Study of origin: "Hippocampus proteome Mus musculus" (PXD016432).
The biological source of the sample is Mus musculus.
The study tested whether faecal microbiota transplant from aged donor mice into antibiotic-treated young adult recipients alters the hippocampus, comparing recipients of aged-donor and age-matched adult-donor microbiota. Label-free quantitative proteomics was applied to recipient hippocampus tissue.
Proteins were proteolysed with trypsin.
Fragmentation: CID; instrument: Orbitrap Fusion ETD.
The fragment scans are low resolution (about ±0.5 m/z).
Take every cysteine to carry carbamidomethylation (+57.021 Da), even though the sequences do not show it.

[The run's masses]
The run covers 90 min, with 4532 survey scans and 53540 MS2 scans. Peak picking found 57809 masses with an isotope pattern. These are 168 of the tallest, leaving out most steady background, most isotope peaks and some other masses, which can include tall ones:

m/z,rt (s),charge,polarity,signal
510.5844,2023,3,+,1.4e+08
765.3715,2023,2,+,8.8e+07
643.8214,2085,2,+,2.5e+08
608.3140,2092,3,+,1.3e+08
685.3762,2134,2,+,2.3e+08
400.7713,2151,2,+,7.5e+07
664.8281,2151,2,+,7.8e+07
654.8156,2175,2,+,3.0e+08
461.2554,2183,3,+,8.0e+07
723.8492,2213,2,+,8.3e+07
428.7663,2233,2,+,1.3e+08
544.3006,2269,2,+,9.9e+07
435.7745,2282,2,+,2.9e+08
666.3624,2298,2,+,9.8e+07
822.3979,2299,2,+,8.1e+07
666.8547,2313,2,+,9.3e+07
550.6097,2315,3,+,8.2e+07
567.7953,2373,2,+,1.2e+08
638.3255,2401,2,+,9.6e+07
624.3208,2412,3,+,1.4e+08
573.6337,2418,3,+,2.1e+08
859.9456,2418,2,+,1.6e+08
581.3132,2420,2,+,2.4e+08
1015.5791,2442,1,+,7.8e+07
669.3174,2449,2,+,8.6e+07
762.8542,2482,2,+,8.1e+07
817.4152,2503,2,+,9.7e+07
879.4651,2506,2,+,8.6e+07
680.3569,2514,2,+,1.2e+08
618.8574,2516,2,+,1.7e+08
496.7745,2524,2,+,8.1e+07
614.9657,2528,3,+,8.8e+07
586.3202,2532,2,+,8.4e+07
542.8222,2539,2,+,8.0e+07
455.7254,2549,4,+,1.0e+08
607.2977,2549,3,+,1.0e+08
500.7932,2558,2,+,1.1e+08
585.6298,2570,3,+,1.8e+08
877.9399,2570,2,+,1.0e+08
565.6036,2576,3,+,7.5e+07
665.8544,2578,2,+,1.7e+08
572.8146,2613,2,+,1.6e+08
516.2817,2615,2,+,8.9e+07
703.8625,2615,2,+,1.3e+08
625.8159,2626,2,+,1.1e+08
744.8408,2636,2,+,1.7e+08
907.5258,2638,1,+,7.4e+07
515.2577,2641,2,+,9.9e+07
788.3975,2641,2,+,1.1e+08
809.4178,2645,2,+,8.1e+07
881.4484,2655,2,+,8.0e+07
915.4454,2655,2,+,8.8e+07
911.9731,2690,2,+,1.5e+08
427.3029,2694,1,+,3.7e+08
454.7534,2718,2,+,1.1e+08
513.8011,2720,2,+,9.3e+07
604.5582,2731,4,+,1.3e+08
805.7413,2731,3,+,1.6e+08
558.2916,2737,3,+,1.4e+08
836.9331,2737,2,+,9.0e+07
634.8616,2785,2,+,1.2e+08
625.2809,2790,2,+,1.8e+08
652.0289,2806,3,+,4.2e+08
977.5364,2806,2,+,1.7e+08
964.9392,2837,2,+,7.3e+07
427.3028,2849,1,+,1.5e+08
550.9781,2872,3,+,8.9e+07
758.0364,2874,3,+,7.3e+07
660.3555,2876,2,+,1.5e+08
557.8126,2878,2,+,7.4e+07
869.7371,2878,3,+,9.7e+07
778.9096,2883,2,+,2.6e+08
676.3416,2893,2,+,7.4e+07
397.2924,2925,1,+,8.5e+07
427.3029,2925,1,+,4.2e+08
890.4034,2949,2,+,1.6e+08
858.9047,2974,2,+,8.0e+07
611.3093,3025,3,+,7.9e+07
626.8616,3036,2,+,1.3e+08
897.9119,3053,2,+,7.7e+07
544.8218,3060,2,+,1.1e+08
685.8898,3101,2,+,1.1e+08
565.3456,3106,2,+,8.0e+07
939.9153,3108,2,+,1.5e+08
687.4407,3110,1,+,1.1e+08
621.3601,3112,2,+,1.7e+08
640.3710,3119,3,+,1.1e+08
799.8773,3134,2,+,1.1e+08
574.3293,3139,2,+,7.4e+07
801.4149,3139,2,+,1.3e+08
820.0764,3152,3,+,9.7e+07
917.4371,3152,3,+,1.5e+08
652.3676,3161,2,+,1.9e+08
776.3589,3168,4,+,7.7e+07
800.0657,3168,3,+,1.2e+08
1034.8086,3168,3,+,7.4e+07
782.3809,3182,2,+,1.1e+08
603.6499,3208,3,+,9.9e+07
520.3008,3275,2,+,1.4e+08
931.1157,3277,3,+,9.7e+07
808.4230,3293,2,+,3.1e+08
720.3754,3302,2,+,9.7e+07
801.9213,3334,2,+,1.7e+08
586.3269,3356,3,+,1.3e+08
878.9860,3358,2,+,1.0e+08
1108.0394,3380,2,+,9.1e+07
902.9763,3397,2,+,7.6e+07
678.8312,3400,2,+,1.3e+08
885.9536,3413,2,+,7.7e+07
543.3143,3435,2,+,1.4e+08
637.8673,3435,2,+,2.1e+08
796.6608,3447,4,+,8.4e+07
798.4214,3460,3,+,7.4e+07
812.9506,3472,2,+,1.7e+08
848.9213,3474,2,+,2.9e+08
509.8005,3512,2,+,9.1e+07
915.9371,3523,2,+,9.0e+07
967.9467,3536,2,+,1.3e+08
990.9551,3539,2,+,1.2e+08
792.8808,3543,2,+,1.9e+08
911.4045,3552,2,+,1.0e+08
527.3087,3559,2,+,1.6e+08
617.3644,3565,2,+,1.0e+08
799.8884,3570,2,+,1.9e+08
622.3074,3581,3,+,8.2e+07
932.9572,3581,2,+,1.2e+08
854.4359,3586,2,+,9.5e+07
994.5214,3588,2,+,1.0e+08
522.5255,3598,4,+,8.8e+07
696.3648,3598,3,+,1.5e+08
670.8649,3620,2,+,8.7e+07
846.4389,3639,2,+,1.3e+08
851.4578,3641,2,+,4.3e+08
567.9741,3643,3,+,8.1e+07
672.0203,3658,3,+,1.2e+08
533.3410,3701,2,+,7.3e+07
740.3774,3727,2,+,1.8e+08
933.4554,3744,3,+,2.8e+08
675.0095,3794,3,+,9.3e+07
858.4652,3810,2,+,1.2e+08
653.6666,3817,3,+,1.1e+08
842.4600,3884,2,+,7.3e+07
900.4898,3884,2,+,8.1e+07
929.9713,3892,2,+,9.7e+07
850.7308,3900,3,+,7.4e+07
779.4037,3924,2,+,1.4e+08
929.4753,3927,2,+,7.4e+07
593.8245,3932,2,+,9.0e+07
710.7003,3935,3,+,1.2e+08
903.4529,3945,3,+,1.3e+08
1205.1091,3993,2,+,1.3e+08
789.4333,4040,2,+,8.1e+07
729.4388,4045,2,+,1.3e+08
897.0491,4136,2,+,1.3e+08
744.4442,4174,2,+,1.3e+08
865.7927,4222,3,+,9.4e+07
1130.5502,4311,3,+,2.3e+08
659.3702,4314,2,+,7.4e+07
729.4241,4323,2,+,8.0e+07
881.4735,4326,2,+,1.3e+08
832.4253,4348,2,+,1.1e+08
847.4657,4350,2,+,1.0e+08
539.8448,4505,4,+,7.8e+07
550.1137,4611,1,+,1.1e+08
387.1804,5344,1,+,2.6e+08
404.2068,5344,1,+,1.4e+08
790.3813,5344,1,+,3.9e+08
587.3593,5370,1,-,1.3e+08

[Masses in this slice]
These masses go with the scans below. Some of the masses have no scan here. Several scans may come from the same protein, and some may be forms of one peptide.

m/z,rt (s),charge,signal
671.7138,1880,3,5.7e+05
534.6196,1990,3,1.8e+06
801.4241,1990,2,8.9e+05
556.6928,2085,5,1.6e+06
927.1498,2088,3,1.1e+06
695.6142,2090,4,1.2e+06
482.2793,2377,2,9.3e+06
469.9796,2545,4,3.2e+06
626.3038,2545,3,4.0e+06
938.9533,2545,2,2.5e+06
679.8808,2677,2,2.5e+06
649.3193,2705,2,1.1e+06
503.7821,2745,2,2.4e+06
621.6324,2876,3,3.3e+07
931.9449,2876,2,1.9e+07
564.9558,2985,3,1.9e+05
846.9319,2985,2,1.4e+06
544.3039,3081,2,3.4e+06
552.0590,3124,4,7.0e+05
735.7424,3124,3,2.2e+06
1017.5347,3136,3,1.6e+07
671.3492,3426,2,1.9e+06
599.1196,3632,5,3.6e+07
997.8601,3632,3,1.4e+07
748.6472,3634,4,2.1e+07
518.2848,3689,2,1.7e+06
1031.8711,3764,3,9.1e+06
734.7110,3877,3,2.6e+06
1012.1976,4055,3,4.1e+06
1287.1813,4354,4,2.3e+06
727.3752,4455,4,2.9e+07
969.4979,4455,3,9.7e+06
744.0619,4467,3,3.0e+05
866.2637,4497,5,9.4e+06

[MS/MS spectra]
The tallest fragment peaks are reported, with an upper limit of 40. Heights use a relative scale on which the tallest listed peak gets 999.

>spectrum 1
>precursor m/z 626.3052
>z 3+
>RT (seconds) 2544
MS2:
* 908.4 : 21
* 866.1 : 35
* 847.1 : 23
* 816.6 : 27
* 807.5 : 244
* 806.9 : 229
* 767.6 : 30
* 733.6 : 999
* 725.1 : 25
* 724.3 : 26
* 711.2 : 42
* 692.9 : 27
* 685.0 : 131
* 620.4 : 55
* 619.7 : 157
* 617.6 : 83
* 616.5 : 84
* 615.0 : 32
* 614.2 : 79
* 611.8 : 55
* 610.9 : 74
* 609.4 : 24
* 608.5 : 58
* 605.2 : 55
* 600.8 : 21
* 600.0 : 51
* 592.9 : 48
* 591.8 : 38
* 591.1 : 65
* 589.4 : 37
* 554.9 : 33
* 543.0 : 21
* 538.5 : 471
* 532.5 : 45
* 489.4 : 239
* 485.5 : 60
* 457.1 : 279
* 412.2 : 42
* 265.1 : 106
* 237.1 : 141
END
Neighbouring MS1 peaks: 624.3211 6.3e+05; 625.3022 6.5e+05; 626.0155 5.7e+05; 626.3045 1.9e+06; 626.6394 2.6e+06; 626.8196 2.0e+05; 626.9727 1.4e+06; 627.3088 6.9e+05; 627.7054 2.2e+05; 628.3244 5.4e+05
Interpreted peaks: y6 at 589.4, y11^2+ at 543.0, y13^2+ at 685.0, y13^3+ at 457.1, y14^2+ at 733.6, y14^3+ at 489.4, y15^2+ at 806.9, y15^3+ at 538.5, b2 at 265.1, b3 at 412.2, b7 at 908.4, a2 at 237.1, y12^2+ or b10^2+ at 616.5
Candidate: TYFPHFDVSHGSAQVKG
Posterior probability: 0.99
Source protein: Hemoglobin subunit alpha (Hba, P01942) (or a close relative)

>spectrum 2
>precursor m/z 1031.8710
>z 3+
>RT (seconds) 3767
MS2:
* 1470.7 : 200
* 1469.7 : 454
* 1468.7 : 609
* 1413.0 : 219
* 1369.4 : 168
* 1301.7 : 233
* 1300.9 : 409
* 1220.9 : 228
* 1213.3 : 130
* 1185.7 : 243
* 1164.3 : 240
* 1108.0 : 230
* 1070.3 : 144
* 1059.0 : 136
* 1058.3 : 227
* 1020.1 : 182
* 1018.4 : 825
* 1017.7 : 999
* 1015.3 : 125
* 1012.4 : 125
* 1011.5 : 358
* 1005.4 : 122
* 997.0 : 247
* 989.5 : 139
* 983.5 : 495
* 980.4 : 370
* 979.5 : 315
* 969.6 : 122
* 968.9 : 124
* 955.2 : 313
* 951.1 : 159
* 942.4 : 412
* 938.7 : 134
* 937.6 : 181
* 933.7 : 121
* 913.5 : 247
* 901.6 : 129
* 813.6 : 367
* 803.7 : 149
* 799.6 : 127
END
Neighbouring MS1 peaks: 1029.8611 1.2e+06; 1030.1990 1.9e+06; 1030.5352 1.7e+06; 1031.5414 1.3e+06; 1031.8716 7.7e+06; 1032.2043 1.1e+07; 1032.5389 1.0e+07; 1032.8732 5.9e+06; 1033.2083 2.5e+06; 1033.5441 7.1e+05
Interpreted peaks: y9 at 937.6, y11 at 1185.7, y14 at 1468.7, y15^2+ at 803.7, y18^2+ at 951.1, y20^2+ at 1058.3, y21^2+ at 1108.0, y22^2+ at 1164.3, y23^2+ at 1220.9, y25^2+ at 1369.4, y25^3+ at 913.5, y26^2+ at 1413.0, y26^3+ at 942.4, b8 at 979.5, b14^2+ at 813.6, b17^2+ at 955.2, b27^3+ at 983.5, b19-H2O^2+ at 1070.3, y24^2+ or y12 at 1300.9, y9 13C at 938.7, y14 13C at 1469.7
Candidate: [Carbamyl]-LLSHCLLVTLASHHPADFTPAVHASLDK
Posterior probability: 0.30
Alternative assignments: another sequence or form (confidence 0.70)
Source protein: Hemoglobin subunit alpha (Hba, P01942) (or a close relative), if the peptide is right

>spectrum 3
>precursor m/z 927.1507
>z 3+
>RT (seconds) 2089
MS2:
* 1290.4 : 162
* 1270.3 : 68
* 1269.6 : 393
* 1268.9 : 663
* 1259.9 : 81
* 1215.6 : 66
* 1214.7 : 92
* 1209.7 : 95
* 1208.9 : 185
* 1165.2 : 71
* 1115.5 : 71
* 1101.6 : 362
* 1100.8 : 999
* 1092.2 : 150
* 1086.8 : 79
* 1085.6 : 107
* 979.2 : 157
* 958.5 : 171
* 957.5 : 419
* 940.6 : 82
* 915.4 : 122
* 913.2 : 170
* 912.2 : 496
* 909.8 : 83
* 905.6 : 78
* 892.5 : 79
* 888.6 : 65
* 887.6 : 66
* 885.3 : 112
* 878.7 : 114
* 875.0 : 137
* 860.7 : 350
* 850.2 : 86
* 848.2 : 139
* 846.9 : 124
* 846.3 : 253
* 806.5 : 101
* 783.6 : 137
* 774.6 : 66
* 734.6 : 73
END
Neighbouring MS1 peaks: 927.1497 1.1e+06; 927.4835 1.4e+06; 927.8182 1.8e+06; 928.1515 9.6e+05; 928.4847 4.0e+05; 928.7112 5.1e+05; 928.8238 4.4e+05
Interpreted peaks: y9 at 957.5, y10 at 1085.6, y11 at 1214.7, y15^2+ at 850.2, y19^2+ at 1100.8, y20^2+ at 1165.2, y21^2+ at 1208.9, y22^2+ at 1290.4, b13^2+ at 783.6, b14^2+ at 848.2, b15^2+ at 912.2, b22^2+ at 1268.9, b22^3+ at 846.3, b23^3+ at 878.7, y9-NH3 at 940.6, y16-H2O^2+ at 905.6, y21^3+ or b7-H2O at 806.5, y8 or y22^3+ at 860.7, y9 13C at 958.5, y10 13C at 1086.8, y11 13C at 1215.6
Candidate: SLYSEPFKECPKVEKPSVQSSKPK
Posterior probability: 0.90
Source protein: Microtubule-associated protein 6 (Map6, Q7TSJ2)

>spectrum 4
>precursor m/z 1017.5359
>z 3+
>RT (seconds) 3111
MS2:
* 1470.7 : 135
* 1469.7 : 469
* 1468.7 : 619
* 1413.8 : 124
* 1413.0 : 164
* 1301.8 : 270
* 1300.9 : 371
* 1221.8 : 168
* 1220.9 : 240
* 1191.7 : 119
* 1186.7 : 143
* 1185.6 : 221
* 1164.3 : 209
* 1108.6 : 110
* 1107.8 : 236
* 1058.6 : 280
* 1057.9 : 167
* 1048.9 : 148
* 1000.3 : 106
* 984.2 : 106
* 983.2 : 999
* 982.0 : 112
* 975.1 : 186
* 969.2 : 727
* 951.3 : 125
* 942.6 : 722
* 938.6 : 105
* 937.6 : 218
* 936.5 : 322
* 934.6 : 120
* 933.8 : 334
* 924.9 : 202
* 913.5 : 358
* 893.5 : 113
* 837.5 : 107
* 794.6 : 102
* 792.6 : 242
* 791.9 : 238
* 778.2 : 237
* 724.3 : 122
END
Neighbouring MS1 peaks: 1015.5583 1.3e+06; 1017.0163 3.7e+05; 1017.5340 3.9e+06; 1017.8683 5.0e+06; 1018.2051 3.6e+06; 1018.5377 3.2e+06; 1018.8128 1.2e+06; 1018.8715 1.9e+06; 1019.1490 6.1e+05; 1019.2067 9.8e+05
Interpreted peaks: y9 at 937.6, y11 at 1185.6, y14 at 1468.7, y18^2+ at 951.3, y21^2+ at 1107.8, y22^2+ at 1164.3, y23^2+ at 1220.9, y24^2+ at 1300.9, y25^3+ at 913.5, y26^2+ at 1413.0, b6 at 724.3, b7 at 837.5, b8 at 936.5, b14^2+ at 791.9, b17^2+ at 933.8, b27^3+ at 969.2, y15-H2O^2+ or b22^3+ at 794.6, b19^2+ or y20^2+ at 1057.9, y9 13C at 938.6, y11 13C at 1186.7, y14 13C at 1469.7
Candidate: LLSHCLLVTLASHHPADFTPAVHASLDK
Posterior probability: 0.90
Source protein: Hemoglobin subunit alpha (Hba, P01942) (or a close relative)

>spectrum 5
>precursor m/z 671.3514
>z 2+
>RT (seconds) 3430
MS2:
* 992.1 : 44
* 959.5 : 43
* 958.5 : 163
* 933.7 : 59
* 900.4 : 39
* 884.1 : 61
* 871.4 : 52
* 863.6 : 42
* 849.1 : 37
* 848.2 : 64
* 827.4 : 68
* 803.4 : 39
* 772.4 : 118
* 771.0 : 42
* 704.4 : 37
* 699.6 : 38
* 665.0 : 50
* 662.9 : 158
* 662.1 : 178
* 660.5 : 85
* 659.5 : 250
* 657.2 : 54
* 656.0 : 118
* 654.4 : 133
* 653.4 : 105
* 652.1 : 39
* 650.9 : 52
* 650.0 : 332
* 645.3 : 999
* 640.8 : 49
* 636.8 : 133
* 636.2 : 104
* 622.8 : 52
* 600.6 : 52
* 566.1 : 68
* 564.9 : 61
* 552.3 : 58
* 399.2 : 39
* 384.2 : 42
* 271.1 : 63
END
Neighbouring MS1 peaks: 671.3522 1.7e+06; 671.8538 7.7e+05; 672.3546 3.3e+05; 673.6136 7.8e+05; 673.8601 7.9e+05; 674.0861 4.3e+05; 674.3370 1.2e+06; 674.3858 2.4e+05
Interpreted peaks: y3 at 399.2, y5 at 659.5, y6 at 772.4, y7 at 871.4, y8 at 958.5, y10^2+ at 564.9, b3 at 271.1, b4 at 384.2, b6-H2O at 552.3, prec-H2O^2+ at 662.1, y5 13C at 660.5, y8 13C at 959.5
Candidate: [Carbamyl]-GLGISVLEMSHR
Posterior probability: 0.85
Alternative assignments: another sequence or form (confidence 0.15)
Source protein: Phosphoserine aminotransferase (Psat1, Q99K85)

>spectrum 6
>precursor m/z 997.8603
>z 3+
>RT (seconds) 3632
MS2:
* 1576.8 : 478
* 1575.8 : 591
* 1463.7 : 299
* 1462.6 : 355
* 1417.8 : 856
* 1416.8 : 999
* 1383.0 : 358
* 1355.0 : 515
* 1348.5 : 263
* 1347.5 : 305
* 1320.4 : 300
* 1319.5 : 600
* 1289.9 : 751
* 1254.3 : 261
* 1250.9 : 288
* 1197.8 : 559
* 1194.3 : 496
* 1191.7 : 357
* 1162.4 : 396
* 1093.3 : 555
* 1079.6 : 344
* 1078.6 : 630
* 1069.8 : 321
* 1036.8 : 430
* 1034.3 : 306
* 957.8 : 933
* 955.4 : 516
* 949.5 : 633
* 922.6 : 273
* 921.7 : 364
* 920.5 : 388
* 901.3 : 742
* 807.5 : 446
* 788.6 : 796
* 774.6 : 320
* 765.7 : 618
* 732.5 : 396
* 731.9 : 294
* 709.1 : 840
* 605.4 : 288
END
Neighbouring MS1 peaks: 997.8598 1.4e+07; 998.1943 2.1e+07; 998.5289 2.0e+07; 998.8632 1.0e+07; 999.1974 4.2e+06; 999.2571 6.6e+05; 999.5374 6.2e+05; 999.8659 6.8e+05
Interpreted peaks: y5 at 605.4, y7 at 807.5, y8 at 920.5, y10 at 1078.6, y11 at 1191.7, y14 at 1416.8, y14^2+ at 709.1, y15^2+ at 765.7, y20^2+ at 1034.3, y21^2+ at 1069.8, y23^2+ at 1162.4, y24^2+ at 1197.8, y25^2+ at 1254.3, y26^2+ at 1289.9, y27^2+ at 1347.5, y28^2+ at 1383.0, y29^3+ at 955.4, b15 at 1462.6, b15^2+ at 731.9, b16 at 1575.8, b16^2+ at 788.6, b19^2+ at 901.3, b20^2+ at 957.8, b22^2+ at 1036.8, b23^2+ at 1093.3, b25^2+ at 1194.3, b26^2+ at 1250.9, b28^2+ at 1355.0, b27^2+ or y13 at 1319.5, y10 13C at 1079.6, y14 13C at 1417.8, b15 13C at 1463.7, b16 13C at 1576.8
Candidate: KVADALANAAGHLDDLPGALSALSDLHAHK
Posterior probability: 0.99
Source protein: a variant or close relative of Hemoglobin subunit alpha (Hba, P01942)

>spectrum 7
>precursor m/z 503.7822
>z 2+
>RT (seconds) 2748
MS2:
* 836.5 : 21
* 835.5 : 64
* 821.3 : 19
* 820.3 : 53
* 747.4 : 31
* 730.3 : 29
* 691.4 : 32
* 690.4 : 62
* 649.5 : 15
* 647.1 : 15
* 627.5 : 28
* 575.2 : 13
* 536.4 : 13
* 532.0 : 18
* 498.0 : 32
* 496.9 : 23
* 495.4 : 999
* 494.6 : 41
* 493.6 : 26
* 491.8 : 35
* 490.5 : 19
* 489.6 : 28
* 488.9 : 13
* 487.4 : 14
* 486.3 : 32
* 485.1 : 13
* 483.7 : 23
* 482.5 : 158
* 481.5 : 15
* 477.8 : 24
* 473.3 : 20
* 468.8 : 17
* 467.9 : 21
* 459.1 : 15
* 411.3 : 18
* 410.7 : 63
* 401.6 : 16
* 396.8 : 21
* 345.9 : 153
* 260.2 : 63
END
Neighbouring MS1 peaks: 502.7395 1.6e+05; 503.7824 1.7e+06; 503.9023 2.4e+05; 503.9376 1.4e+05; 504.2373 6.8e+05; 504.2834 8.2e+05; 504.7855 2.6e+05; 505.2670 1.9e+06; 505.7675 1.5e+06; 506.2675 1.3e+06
Interpreted peaks: y2 at 260.2, y7 at 835.5, b6 at 747.4, b6-NH3 at 730.3, y7 13C at 836.5
Candidate: [Carbamyl]-KGEIFELK
Posterior probability: 0.30
Alternative assignments: K[Carbamyl]GEIFELK (confidence 0.05); another sequence or form (confidence 0.65)
Source protein: AP-2 complex subunit beta (Ap2b1, Q9DBG3) (or a close relative), if the peptide is right

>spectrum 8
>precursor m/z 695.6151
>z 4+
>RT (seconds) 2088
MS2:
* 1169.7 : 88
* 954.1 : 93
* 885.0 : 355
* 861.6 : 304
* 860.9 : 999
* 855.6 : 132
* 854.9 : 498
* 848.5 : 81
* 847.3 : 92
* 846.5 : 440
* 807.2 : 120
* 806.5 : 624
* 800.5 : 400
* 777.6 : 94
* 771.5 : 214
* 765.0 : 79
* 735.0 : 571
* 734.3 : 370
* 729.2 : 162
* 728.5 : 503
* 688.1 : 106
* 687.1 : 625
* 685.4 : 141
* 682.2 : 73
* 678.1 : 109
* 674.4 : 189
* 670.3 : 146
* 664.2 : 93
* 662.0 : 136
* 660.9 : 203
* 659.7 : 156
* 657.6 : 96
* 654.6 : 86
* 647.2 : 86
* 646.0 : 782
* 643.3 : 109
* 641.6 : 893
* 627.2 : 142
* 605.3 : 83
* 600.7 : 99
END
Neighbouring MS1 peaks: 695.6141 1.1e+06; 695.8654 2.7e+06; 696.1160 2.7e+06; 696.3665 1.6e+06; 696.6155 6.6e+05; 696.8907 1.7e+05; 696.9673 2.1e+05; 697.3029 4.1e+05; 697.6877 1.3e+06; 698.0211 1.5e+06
Interpreted peaks: y6 at 674.4, y12^2+ at 657.6, b22^3+ at 846.5, y19^3+ or b12^2+ at 734.3, y21^3+ or b7-H2O at 806.5, y22^3+ or y8 at 860.9
Candidate: SLYSEPFKECPKVEKPSVQSSKPK
Posterior probability: 0.90
Source protein: Microtubule-associated protein 6 (Map6, Q7TSJ2)

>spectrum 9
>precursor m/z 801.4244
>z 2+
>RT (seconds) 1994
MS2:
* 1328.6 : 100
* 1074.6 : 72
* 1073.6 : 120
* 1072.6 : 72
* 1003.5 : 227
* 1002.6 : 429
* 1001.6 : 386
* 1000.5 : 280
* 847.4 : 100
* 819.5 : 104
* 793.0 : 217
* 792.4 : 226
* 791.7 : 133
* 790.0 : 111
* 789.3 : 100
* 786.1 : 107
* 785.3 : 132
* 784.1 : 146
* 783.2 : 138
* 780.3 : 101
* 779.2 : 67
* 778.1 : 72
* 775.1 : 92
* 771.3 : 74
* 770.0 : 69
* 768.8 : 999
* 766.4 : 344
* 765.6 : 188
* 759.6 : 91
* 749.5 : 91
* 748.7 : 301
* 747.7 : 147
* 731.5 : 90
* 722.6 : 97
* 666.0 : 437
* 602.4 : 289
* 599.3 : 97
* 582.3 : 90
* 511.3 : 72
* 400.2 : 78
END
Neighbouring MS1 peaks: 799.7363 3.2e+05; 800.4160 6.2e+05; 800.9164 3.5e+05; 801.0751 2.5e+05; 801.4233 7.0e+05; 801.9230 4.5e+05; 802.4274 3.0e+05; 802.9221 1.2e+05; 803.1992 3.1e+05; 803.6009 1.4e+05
Interpreted peaks: y6 at 602.4, y11^2+ at 582.3, y13^2+ at 666.0, y14^2+ at 722.6, b10 at 1000.5, prec-H2O^2+ at 792.4
Candidate: ASLPASEKTDPLASSK
Posterior probability: 0.90
Source protein: G protein-regulated inducer of neurite outgrowth 1 (Gprin1, Q3UNH4)

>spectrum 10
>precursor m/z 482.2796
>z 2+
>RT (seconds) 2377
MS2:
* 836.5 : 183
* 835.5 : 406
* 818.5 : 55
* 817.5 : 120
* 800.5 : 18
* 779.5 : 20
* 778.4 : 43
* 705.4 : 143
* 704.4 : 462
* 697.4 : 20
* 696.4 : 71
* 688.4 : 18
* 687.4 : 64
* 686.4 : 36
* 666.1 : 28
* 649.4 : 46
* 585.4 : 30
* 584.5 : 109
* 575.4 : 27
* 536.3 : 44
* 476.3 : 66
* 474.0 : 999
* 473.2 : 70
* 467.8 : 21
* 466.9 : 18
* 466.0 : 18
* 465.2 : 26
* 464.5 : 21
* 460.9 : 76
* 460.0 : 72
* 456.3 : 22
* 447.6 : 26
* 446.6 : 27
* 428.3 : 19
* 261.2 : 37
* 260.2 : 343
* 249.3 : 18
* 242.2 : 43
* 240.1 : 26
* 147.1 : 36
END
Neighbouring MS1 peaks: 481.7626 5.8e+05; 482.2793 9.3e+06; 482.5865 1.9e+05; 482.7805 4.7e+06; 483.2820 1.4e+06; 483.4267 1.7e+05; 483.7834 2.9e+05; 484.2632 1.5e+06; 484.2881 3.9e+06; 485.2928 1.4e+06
Interpreted peaks: y1 at 147.1, y2 at 260.2, y4 at 536.3, y5 at 649.4, y6 at 778.4, y7 at 835.5, b4 at 428.3, b5 at 575.4, b6 at 704.4, b7 at 817.5, y2-H2O at 242.2, b6-H2O at 686.4, b6-NH3 at 687.4, b6-NH3 13C at 688.4, b6 13C at 705.4, y6 13C at 779.5, y7 13C at 836.5
Candidate: KGEIFELK
Posterior probability: 0.99
Source protein: AP-2 complex subunit beta (Ap2b1, Q9DBG3) (or a close relative)

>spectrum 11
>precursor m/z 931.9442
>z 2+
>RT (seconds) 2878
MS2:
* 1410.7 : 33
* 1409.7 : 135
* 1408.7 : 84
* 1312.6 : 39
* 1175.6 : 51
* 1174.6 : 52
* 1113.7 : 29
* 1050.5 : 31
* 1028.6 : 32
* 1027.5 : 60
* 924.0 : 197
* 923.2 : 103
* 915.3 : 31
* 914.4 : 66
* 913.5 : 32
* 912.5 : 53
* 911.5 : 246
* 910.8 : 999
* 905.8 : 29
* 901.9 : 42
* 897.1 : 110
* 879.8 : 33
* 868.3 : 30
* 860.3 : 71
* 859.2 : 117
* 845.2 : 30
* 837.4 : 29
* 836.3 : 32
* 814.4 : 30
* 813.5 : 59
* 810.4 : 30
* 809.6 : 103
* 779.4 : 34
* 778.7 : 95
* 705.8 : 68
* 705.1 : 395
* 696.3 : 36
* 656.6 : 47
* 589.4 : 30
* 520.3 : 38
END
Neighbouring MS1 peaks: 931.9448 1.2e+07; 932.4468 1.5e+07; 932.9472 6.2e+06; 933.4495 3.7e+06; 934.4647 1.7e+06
Interpreted peaks: y6 at 589.4, y8 at 813.5, y10 at 1027.5, y11 at 1174.6, y12^2+ at 656.6, y13 at 1408.7, y13^2+ at 705.1, y14^2+ at 778.7, b6 at 836.3, b8 at 1050.5, b14^2+ at 809.6, prec-H2O^2+ at 923.2, y8 13C at 814.4, y10 13C at 1028.6
Candidate: [Carbamyl]-TYFPHFDVSHGSAQVK
Posterior probability: 0.85
Alternative assignments: another sequence or form (confidence 0.15)
Source protein: Hemoglobin subunit alpha (Hba, P01942) (or a close relative)

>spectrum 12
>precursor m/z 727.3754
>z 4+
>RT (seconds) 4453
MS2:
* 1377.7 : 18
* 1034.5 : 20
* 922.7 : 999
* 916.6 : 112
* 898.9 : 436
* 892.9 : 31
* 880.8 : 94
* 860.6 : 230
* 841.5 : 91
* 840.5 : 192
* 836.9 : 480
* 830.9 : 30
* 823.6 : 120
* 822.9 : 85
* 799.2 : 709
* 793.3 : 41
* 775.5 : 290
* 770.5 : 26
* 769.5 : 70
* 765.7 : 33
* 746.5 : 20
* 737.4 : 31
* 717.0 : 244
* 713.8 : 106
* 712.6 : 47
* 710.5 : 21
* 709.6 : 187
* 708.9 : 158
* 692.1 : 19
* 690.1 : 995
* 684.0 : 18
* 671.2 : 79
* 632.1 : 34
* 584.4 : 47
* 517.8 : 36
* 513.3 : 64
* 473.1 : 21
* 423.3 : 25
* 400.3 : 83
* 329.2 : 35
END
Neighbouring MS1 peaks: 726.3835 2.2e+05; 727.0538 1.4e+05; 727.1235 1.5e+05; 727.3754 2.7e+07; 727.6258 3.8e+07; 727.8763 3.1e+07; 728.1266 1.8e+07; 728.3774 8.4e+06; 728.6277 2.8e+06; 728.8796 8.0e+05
Against scan 6, this peptide measures about 85.09 Da lighter. Shared peaks include scan 6's y14^2+ and y15^2+. Moved by the same mass: that scan's b15 to 1377.7 (b14 here).
Interpreted peaks: y14^2+ at 708.9, y14^3+ at 473.1, y15^2+ at 765.7, y17^2+ at 880.8, y21^3+ at 713.8, y23^3+ at 775.5, y24^3+ at 799.2, y25^3+ at 836.9, y26^3+ at 860.6, y27^3+ at 898.9, b3 at 329.2, b4 at 400.3, b5 at 513.3, b6 at 584.4, b8 at 769.5, b9 at 840.5, b11 at 1034.5, b11^2+ at 517.8, b14 at 1377.7, b17^2+ or y16^2+ at 822.9, y28-H2O^3+ or y28-NH3^3+ at 916.6, b8 13C at 770.5, b9 13C at 841.5
Candidate: [Carbamyl]-VADALANAAGHLDDLPGALSALSDLHAHK
Posterior probability: 0.90
Source protein: a variant or close relative of Hemoglobin subunit alpha (Hba, P01942)

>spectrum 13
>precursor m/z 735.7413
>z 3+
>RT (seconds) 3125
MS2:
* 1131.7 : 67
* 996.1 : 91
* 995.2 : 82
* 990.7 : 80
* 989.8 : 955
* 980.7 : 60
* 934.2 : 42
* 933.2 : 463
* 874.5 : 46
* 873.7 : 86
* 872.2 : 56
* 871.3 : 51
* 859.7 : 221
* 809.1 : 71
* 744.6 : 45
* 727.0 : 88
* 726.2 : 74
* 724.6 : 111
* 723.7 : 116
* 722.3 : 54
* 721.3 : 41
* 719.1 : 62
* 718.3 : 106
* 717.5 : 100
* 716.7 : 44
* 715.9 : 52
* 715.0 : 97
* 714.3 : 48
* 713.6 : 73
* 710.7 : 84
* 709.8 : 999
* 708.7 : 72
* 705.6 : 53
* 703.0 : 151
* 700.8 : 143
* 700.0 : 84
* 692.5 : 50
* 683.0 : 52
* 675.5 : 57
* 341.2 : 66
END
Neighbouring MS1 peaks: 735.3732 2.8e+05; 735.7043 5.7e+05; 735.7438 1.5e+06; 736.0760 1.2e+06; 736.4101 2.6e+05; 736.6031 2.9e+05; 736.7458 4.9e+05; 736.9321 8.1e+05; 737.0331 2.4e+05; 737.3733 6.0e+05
Interpreted peaks: y6 at 717.5, y13^2+ at 700.8, y14^2+ at 744.6, y15^2+ at 809.1, y16^2+ at 859.7, y17^2+ at 933.2, y18^2+ at 989.8, y19^3+ at 703.0, b3 at 341.2, b6 at 718.3, y18-H2O^2+ at 980.7, b6 13C at 719.1
Candidate: VKLFTESTGVLALEDKELGR
Posterior probability: 0.90
Source protein: Calcium-dependent secretion activator 1 (Cadps, Q80TJ1) (or a close relative)

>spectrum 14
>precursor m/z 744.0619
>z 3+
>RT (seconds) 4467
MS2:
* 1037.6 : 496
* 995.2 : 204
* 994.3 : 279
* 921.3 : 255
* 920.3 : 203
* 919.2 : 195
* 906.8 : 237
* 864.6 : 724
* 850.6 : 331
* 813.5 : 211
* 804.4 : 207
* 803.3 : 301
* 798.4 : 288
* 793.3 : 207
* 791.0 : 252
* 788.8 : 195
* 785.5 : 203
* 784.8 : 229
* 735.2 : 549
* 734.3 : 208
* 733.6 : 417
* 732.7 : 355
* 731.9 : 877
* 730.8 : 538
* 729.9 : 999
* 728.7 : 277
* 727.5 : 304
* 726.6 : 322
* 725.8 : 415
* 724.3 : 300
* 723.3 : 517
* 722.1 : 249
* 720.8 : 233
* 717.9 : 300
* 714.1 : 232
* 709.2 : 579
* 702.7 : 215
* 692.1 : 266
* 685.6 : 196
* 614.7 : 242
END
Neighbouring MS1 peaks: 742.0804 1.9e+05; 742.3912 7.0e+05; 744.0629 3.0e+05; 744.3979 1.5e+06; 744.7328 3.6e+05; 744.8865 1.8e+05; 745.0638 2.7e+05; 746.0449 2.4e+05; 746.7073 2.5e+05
Interpreted peaks: y7 at 793.3, y15^2+ at 850.6, y18^2+ at 994.3, y19^2+ at 1037.6, y8 or y16^2+ at 906.8
Candidate: [Carbamyl]-LSSSIVHEIDSILGNKPYSK
Posterior probability: 0.40
Alternative assignments: another sequence or form (confidence 0.60)
Source protein: Voltage-gated potassium channel subunit beta-2 (Kcnab2, P62482), if the peptide is right

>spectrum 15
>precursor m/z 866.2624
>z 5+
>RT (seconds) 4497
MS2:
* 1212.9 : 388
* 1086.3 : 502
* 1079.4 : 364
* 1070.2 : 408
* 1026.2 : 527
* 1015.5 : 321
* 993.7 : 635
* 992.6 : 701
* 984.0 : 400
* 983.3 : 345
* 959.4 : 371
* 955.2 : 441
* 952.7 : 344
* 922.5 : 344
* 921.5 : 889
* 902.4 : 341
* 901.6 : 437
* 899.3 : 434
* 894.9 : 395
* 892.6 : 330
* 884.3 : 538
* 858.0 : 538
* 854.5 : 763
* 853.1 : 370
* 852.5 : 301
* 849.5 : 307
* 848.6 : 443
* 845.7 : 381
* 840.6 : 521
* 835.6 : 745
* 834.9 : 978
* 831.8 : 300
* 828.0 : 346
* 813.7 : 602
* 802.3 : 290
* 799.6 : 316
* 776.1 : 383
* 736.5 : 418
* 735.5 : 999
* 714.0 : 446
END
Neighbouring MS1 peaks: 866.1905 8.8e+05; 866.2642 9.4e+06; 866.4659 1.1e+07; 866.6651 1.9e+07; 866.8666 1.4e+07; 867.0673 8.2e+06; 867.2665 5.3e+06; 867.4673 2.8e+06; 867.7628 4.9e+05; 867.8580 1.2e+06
Interpreted peaks: y7 at 735.5, y9 at 921.5, y10 at 992.6, y21^2+ at 1086.3, b22^2+ at 1212.9, y7 13C at 736.5, y9 13C at 922.5
Candidate: [Carbamyl]-LLSHCLLVTLASHHPADFTPAVHASLDKFLASVSTVLTSK
Posterior probability: 0.15
Alternative assignments: [Carbamyl]-LLSHCLLVTLASHHPADFTPAVHASLDKFIASVSTVLTSK (confidence 0.15); another sequence or form (confidence 0.70)
Source protein: Hemoglobin subunit alpha (Hba, P01942) (or a close relative), if the peptide is right

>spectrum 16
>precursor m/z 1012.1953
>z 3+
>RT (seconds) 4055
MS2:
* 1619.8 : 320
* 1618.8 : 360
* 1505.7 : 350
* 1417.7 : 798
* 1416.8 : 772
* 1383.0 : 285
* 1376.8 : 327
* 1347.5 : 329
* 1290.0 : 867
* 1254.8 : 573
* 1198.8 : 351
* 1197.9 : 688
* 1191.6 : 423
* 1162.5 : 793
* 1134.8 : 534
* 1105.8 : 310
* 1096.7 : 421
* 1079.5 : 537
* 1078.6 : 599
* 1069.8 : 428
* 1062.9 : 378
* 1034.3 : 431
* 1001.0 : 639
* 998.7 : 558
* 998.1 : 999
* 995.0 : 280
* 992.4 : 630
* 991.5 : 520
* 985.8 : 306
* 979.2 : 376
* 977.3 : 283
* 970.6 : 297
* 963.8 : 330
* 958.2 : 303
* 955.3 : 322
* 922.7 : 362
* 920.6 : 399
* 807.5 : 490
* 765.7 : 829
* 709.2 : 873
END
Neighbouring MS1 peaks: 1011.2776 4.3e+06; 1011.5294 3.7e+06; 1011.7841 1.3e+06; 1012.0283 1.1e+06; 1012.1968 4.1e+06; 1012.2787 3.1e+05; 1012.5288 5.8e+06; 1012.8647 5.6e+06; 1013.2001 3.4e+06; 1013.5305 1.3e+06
Interpreted peaks: y7 at 807.5, y8 at 920.6, y9 at 991.5, y10 at 1078.6, y11 at 1191.6, y14 at 1416.8, y15^2+ at 765.7, y20^2+ at 1034.3, y21^2+ at 1069.8, y24^2+ at 1197.9, y26^2+ at 1290.0, y27^2+ at 1347.5, y28^2+ at 1383.0, y29^3+ at 955.3, b15 at 1505.7, b16 at 1618.8, b19^2+ at 922.7, b20^2+ at 979.2, b29^3+ at 963.8, b12 or y23^2+ at 1162.5, y14 13C at 1417.7, b16 13C at 1619.8
Candidate: [Carbamyl]-KVADALANAAGHLDDLPGALSALSDLHAHK
Posterior probability: 0.25
Alternative assignments: another sequence or form (confidence 0.75)
Source protein: a variant or close relative of Hemoglobin subunit alpha (Hba, P01942), if the peptide is right

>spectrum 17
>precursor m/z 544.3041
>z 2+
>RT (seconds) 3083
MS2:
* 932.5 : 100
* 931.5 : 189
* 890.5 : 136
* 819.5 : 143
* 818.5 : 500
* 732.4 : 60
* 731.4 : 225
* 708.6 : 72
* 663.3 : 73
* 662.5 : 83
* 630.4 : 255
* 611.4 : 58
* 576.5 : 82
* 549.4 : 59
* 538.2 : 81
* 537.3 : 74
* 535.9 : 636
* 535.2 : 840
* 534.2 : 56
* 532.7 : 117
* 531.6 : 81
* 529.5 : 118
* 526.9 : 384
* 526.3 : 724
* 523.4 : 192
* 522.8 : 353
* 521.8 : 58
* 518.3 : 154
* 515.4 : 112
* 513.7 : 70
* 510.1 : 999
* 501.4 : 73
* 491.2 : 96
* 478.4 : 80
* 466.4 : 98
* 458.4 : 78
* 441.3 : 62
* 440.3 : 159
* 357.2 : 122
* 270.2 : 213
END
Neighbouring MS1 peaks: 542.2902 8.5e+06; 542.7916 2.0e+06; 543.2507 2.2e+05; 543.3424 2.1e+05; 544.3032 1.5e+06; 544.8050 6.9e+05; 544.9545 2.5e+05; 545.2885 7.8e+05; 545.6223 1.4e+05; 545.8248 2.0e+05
Interpreted peaks: y5 at 515.4, y6 at 630.4, y7 at 731.4, y8 at 818.5, y9 at 931.5, y9^2+ at 466.4, b2 at 270.2, b3 at 357.2, b4 at 458.4, b4-H2O at 440.3, prec-H2O^2+ at 535.2, y7 13C at 732.4, y8 13C at 819.5, y9 13C at 932.5
Candidate: [Carbamyl]-LLSTDPVTAK
Posterior probability: 0.85
Alternative assignments: another sequence or form (confidence 0.15)
Source protein: AP-2 complex subunit beta (Ap2b1, Q9DBG3)

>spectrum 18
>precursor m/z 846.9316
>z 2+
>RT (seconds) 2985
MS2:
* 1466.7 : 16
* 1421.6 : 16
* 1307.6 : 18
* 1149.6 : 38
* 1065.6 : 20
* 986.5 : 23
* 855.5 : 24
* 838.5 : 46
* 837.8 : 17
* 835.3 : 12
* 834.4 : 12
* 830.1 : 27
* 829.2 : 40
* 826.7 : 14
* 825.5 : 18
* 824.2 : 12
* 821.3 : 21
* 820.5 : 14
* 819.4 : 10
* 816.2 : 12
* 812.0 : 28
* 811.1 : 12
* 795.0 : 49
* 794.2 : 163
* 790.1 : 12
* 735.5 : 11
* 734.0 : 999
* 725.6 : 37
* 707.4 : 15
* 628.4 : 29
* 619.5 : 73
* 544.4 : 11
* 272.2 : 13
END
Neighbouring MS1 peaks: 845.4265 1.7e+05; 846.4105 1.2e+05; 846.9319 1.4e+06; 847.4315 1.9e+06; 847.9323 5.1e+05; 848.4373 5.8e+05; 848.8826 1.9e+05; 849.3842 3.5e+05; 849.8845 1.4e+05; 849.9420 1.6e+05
Interpreted peaks: y2 at 272.2, y5 at 628.4, y7 at 855.5, y8 at 986.5, y9 at 1149.6, y12^2+ at 734.0, b9 at 1065.6, b11 at 1307.6, b7-H2O at 820.5
Candidate: LLPGYYMNLNQNPR
Posterior probability: 0.99
Source protein: Phosphatidylinositol 4-phosphate 5-kinase type-1 gamma (Pip5k1c, O70161) (or a close relative)

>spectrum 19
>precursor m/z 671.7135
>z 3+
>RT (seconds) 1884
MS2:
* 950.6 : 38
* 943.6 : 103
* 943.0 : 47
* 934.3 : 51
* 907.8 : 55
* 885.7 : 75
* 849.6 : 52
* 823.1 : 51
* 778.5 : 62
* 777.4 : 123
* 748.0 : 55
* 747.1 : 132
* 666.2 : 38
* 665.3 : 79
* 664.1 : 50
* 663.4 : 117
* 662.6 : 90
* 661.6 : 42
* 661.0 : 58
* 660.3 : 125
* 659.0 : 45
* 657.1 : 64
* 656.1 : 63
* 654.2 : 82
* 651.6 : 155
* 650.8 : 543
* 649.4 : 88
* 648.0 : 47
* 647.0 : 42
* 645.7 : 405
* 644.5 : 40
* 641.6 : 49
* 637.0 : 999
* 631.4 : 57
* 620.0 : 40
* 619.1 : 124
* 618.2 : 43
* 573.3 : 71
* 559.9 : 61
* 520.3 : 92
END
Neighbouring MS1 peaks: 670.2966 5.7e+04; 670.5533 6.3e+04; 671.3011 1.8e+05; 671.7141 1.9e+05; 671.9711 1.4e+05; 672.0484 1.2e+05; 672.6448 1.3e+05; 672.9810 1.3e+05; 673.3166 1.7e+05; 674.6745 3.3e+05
Interpreted peaks: none made
Candidate: not identified

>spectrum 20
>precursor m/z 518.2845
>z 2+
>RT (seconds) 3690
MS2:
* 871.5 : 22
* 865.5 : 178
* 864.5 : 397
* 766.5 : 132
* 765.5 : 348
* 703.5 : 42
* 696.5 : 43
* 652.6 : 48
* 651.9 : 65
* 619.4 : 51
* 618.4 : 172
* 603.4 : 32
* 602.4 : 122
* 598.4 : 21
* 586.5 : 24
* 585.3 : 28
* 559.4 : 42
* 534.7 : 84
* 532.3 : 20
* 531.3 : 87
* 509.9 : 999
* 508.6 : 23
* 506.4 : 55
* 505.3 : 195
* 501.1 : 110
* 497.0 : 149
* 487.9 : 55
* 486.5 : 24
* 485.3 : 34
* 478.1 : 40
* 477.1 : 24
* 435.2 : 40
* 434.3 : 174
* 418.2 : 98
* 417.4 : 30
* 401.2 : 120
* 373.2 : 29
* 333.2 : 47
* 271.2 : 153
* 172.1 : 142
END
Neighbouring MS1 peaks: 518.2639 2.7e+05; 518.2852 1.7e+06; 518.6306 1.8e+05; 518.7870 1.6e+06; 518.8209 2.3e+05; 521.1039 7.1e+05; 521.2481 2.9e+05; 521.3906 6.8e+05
Interpreted peaks: y2 at 333.2, y3 at 434.3, y4 at 505.3, y5 at 618.4, y6 at 765.5, y7 at 864.5, b1 at 172.1, b2 at 271.2, b3 at 418.2, b4 at 531.3, b5 at 602.4, b6 at 703.5, b3-NH3 at 401.2, b5-NH3 at 585.3, b7-H2O at 871.5, y3 13C at 435.2, y4 13C at 506.4, b4 13C at 532.3, b5 13C at 603.4, y5 13C at 619.4, y6 13C at 766.5, y7 13C at 865.5
Candidate: [Carbamyl]-QVFLATWK
Posterior probability: 0.90
Source protein: AP-2 complex subunit beta (Ap2b1, Q9DBG3)

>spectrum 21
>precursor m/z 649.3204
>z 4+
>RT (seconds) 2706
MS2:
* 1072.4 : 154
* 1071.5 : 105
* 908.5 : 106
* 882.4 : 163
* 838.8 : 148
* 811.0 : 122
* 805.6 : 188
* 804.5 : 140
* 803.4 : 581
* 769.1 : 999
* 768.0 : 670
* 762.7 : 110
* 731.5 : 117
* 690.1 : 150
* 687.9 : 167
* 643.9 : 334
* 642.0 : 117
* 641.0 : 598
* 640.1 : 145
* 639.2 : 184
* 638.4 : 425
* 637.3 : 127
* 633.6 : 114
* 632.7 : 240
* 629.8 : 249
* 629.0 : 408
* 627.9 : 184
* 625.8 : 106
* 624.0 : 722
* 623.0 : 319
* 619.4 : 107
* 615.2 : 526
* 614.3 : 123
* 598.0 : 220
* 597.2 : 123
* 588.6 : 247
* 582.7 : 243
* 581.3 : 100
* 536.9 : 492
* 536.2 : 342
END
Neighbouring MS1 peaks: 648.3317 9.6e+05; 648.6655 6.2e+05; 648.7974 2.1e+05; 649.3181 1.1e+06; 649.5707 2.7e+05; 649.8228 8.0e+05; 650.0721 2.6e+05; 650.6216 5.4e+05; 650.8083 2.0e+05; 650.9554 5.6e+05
Interpreted peaks: none made
Candidate: not identified

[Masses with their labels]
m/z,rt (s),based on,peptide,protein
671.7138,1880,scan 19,unlabelled,-
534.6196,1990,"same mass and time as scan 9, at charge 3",ASLPASEKTDPLASSK,Gprin1
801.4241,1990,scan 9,ASLPASEKTDPLASSK,Gprin1
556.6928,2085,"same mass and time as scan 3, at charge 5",SLYSEPFKECPKVEKPSVQSSKPK,Map6
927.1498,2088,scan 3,SLYSEPFKECPKVEKPSVQSSKPK,Map6
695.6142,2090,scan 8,SLYSEPFKECPKVEKPSVQSSKPK,Map6
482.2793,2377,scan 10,KGEIFELK,Ap2b1 (or a close relative)
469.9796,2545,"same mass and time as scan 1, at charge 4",TYFPHFDVSHGSAQVKG,Hba (or a close relative)
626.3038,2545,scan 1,TYFPHFDVSHGSAQVKG,Hba (or a close relative)
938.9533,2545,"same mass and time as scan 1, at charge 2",TYFPHFDVSHGSAQVKG,Hba (or a close relative)
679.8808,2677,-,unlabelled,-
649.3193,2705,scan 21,unlabelled,-
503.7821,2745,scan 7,[Carbamyl]-KGEIFELK (only a guess),"Ap2b1 (or a close relative), if the peptide is right"
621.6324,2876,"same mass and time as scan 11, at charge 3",[Carbamyl]-TYFPHFDVSHGSAQVK,Hba (or a close relative)
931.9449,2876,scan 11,[Carbamyl]-TYFPHFDVSHGSAQVK,Hba (or a close relative)
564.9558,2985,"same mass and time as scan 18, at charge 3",LLPGYYMNLNQNPR,Pip5k1c (or a close relative)
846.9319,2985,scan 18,LLPGYYMNLNQNPR,Pip5k1c (or a close relative)
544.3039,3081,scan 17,[Carbamyl]-LLSTDPVTAK,Ap2b1
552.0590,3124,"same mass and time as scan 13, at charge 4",VKLFTESTGVLALEDKELGR,Cadps (or a close relative)
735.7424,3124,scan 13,VKLFTESTGVLALEDKELGR,Cadps (or a close relative)
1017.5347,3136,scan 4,LLSHCLLVTLASHHPADFTPAVHASLDK,Hba (or a close relative)
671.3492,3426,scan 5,[Carbamyl]-GLGISVLEMSHR,Psat1
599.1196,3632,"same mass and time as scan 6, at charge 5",KVADALANAAGHLDDLPGALSALSDLHAHK,a variant or close relative of Hba
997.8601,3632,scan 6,KVADALANAAGHLDDLPGALSALSDLHAHK,a variant or close relative of Hba
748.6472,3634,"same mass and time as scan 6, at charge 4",KVADALANAAGHLDDLPGALSALSDLHAHK,a variant or close relative of Hba
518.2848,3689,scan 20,[Carbamyl]-QVFLATWK,Ap2b1
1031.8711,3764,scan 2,[Carbamyl]-LLSHCLLVTLASHHPADFTPAVHASLDK (only a guess),"Hba (or a close relative), if the peptide is right"
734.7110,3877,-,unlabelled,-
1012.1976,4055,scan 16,[Carbamyl]-KVADALANAAGHLDDLPGALSALSDLHAHK (only a guess),"a variant or close relative of Hba, if the peptide is right"
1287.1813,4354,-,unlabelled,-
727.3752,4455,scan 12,[Carbamyl]-VADALANAAGHLDDLPGALSALSDLHAHK,a variant or close relative of Hba
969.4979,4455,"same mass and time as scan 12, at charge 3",[Carbamyl]-VADALANAAGHLDDLPGALSALSDLHAHK,a variant or close relative of Hba
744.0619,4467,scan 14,[Carbamyl]-LSSSIVHEIDSILGNKPYSK (only a guess),"Kcnab2, if the peptide is right"
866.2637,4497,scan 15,[Carbamyl]-LLSHCLLVTLASHHPADFTPAVHASLDKFLASVSTVLTSK (only a guess),"Hba (or a close relative), if the peptide is right"

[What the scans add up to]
- Scans 1, 4, 6, 11 and 12: 5 peptides of Hemoglobin subunit alpha (Hba, P01942) or of its close relatives. Scans 2, 15 and 16 may belong here too.
- Scans 10, 17 and 20: 3 peptides of AP-2 complex subunit beta (Ap2b1, Q9DBG3). These scans cover residues 12-19, 529-538 and 835-842 of its 937 residues. 1 of the peptides could also come from a close relative. Scan 7 may belong here too.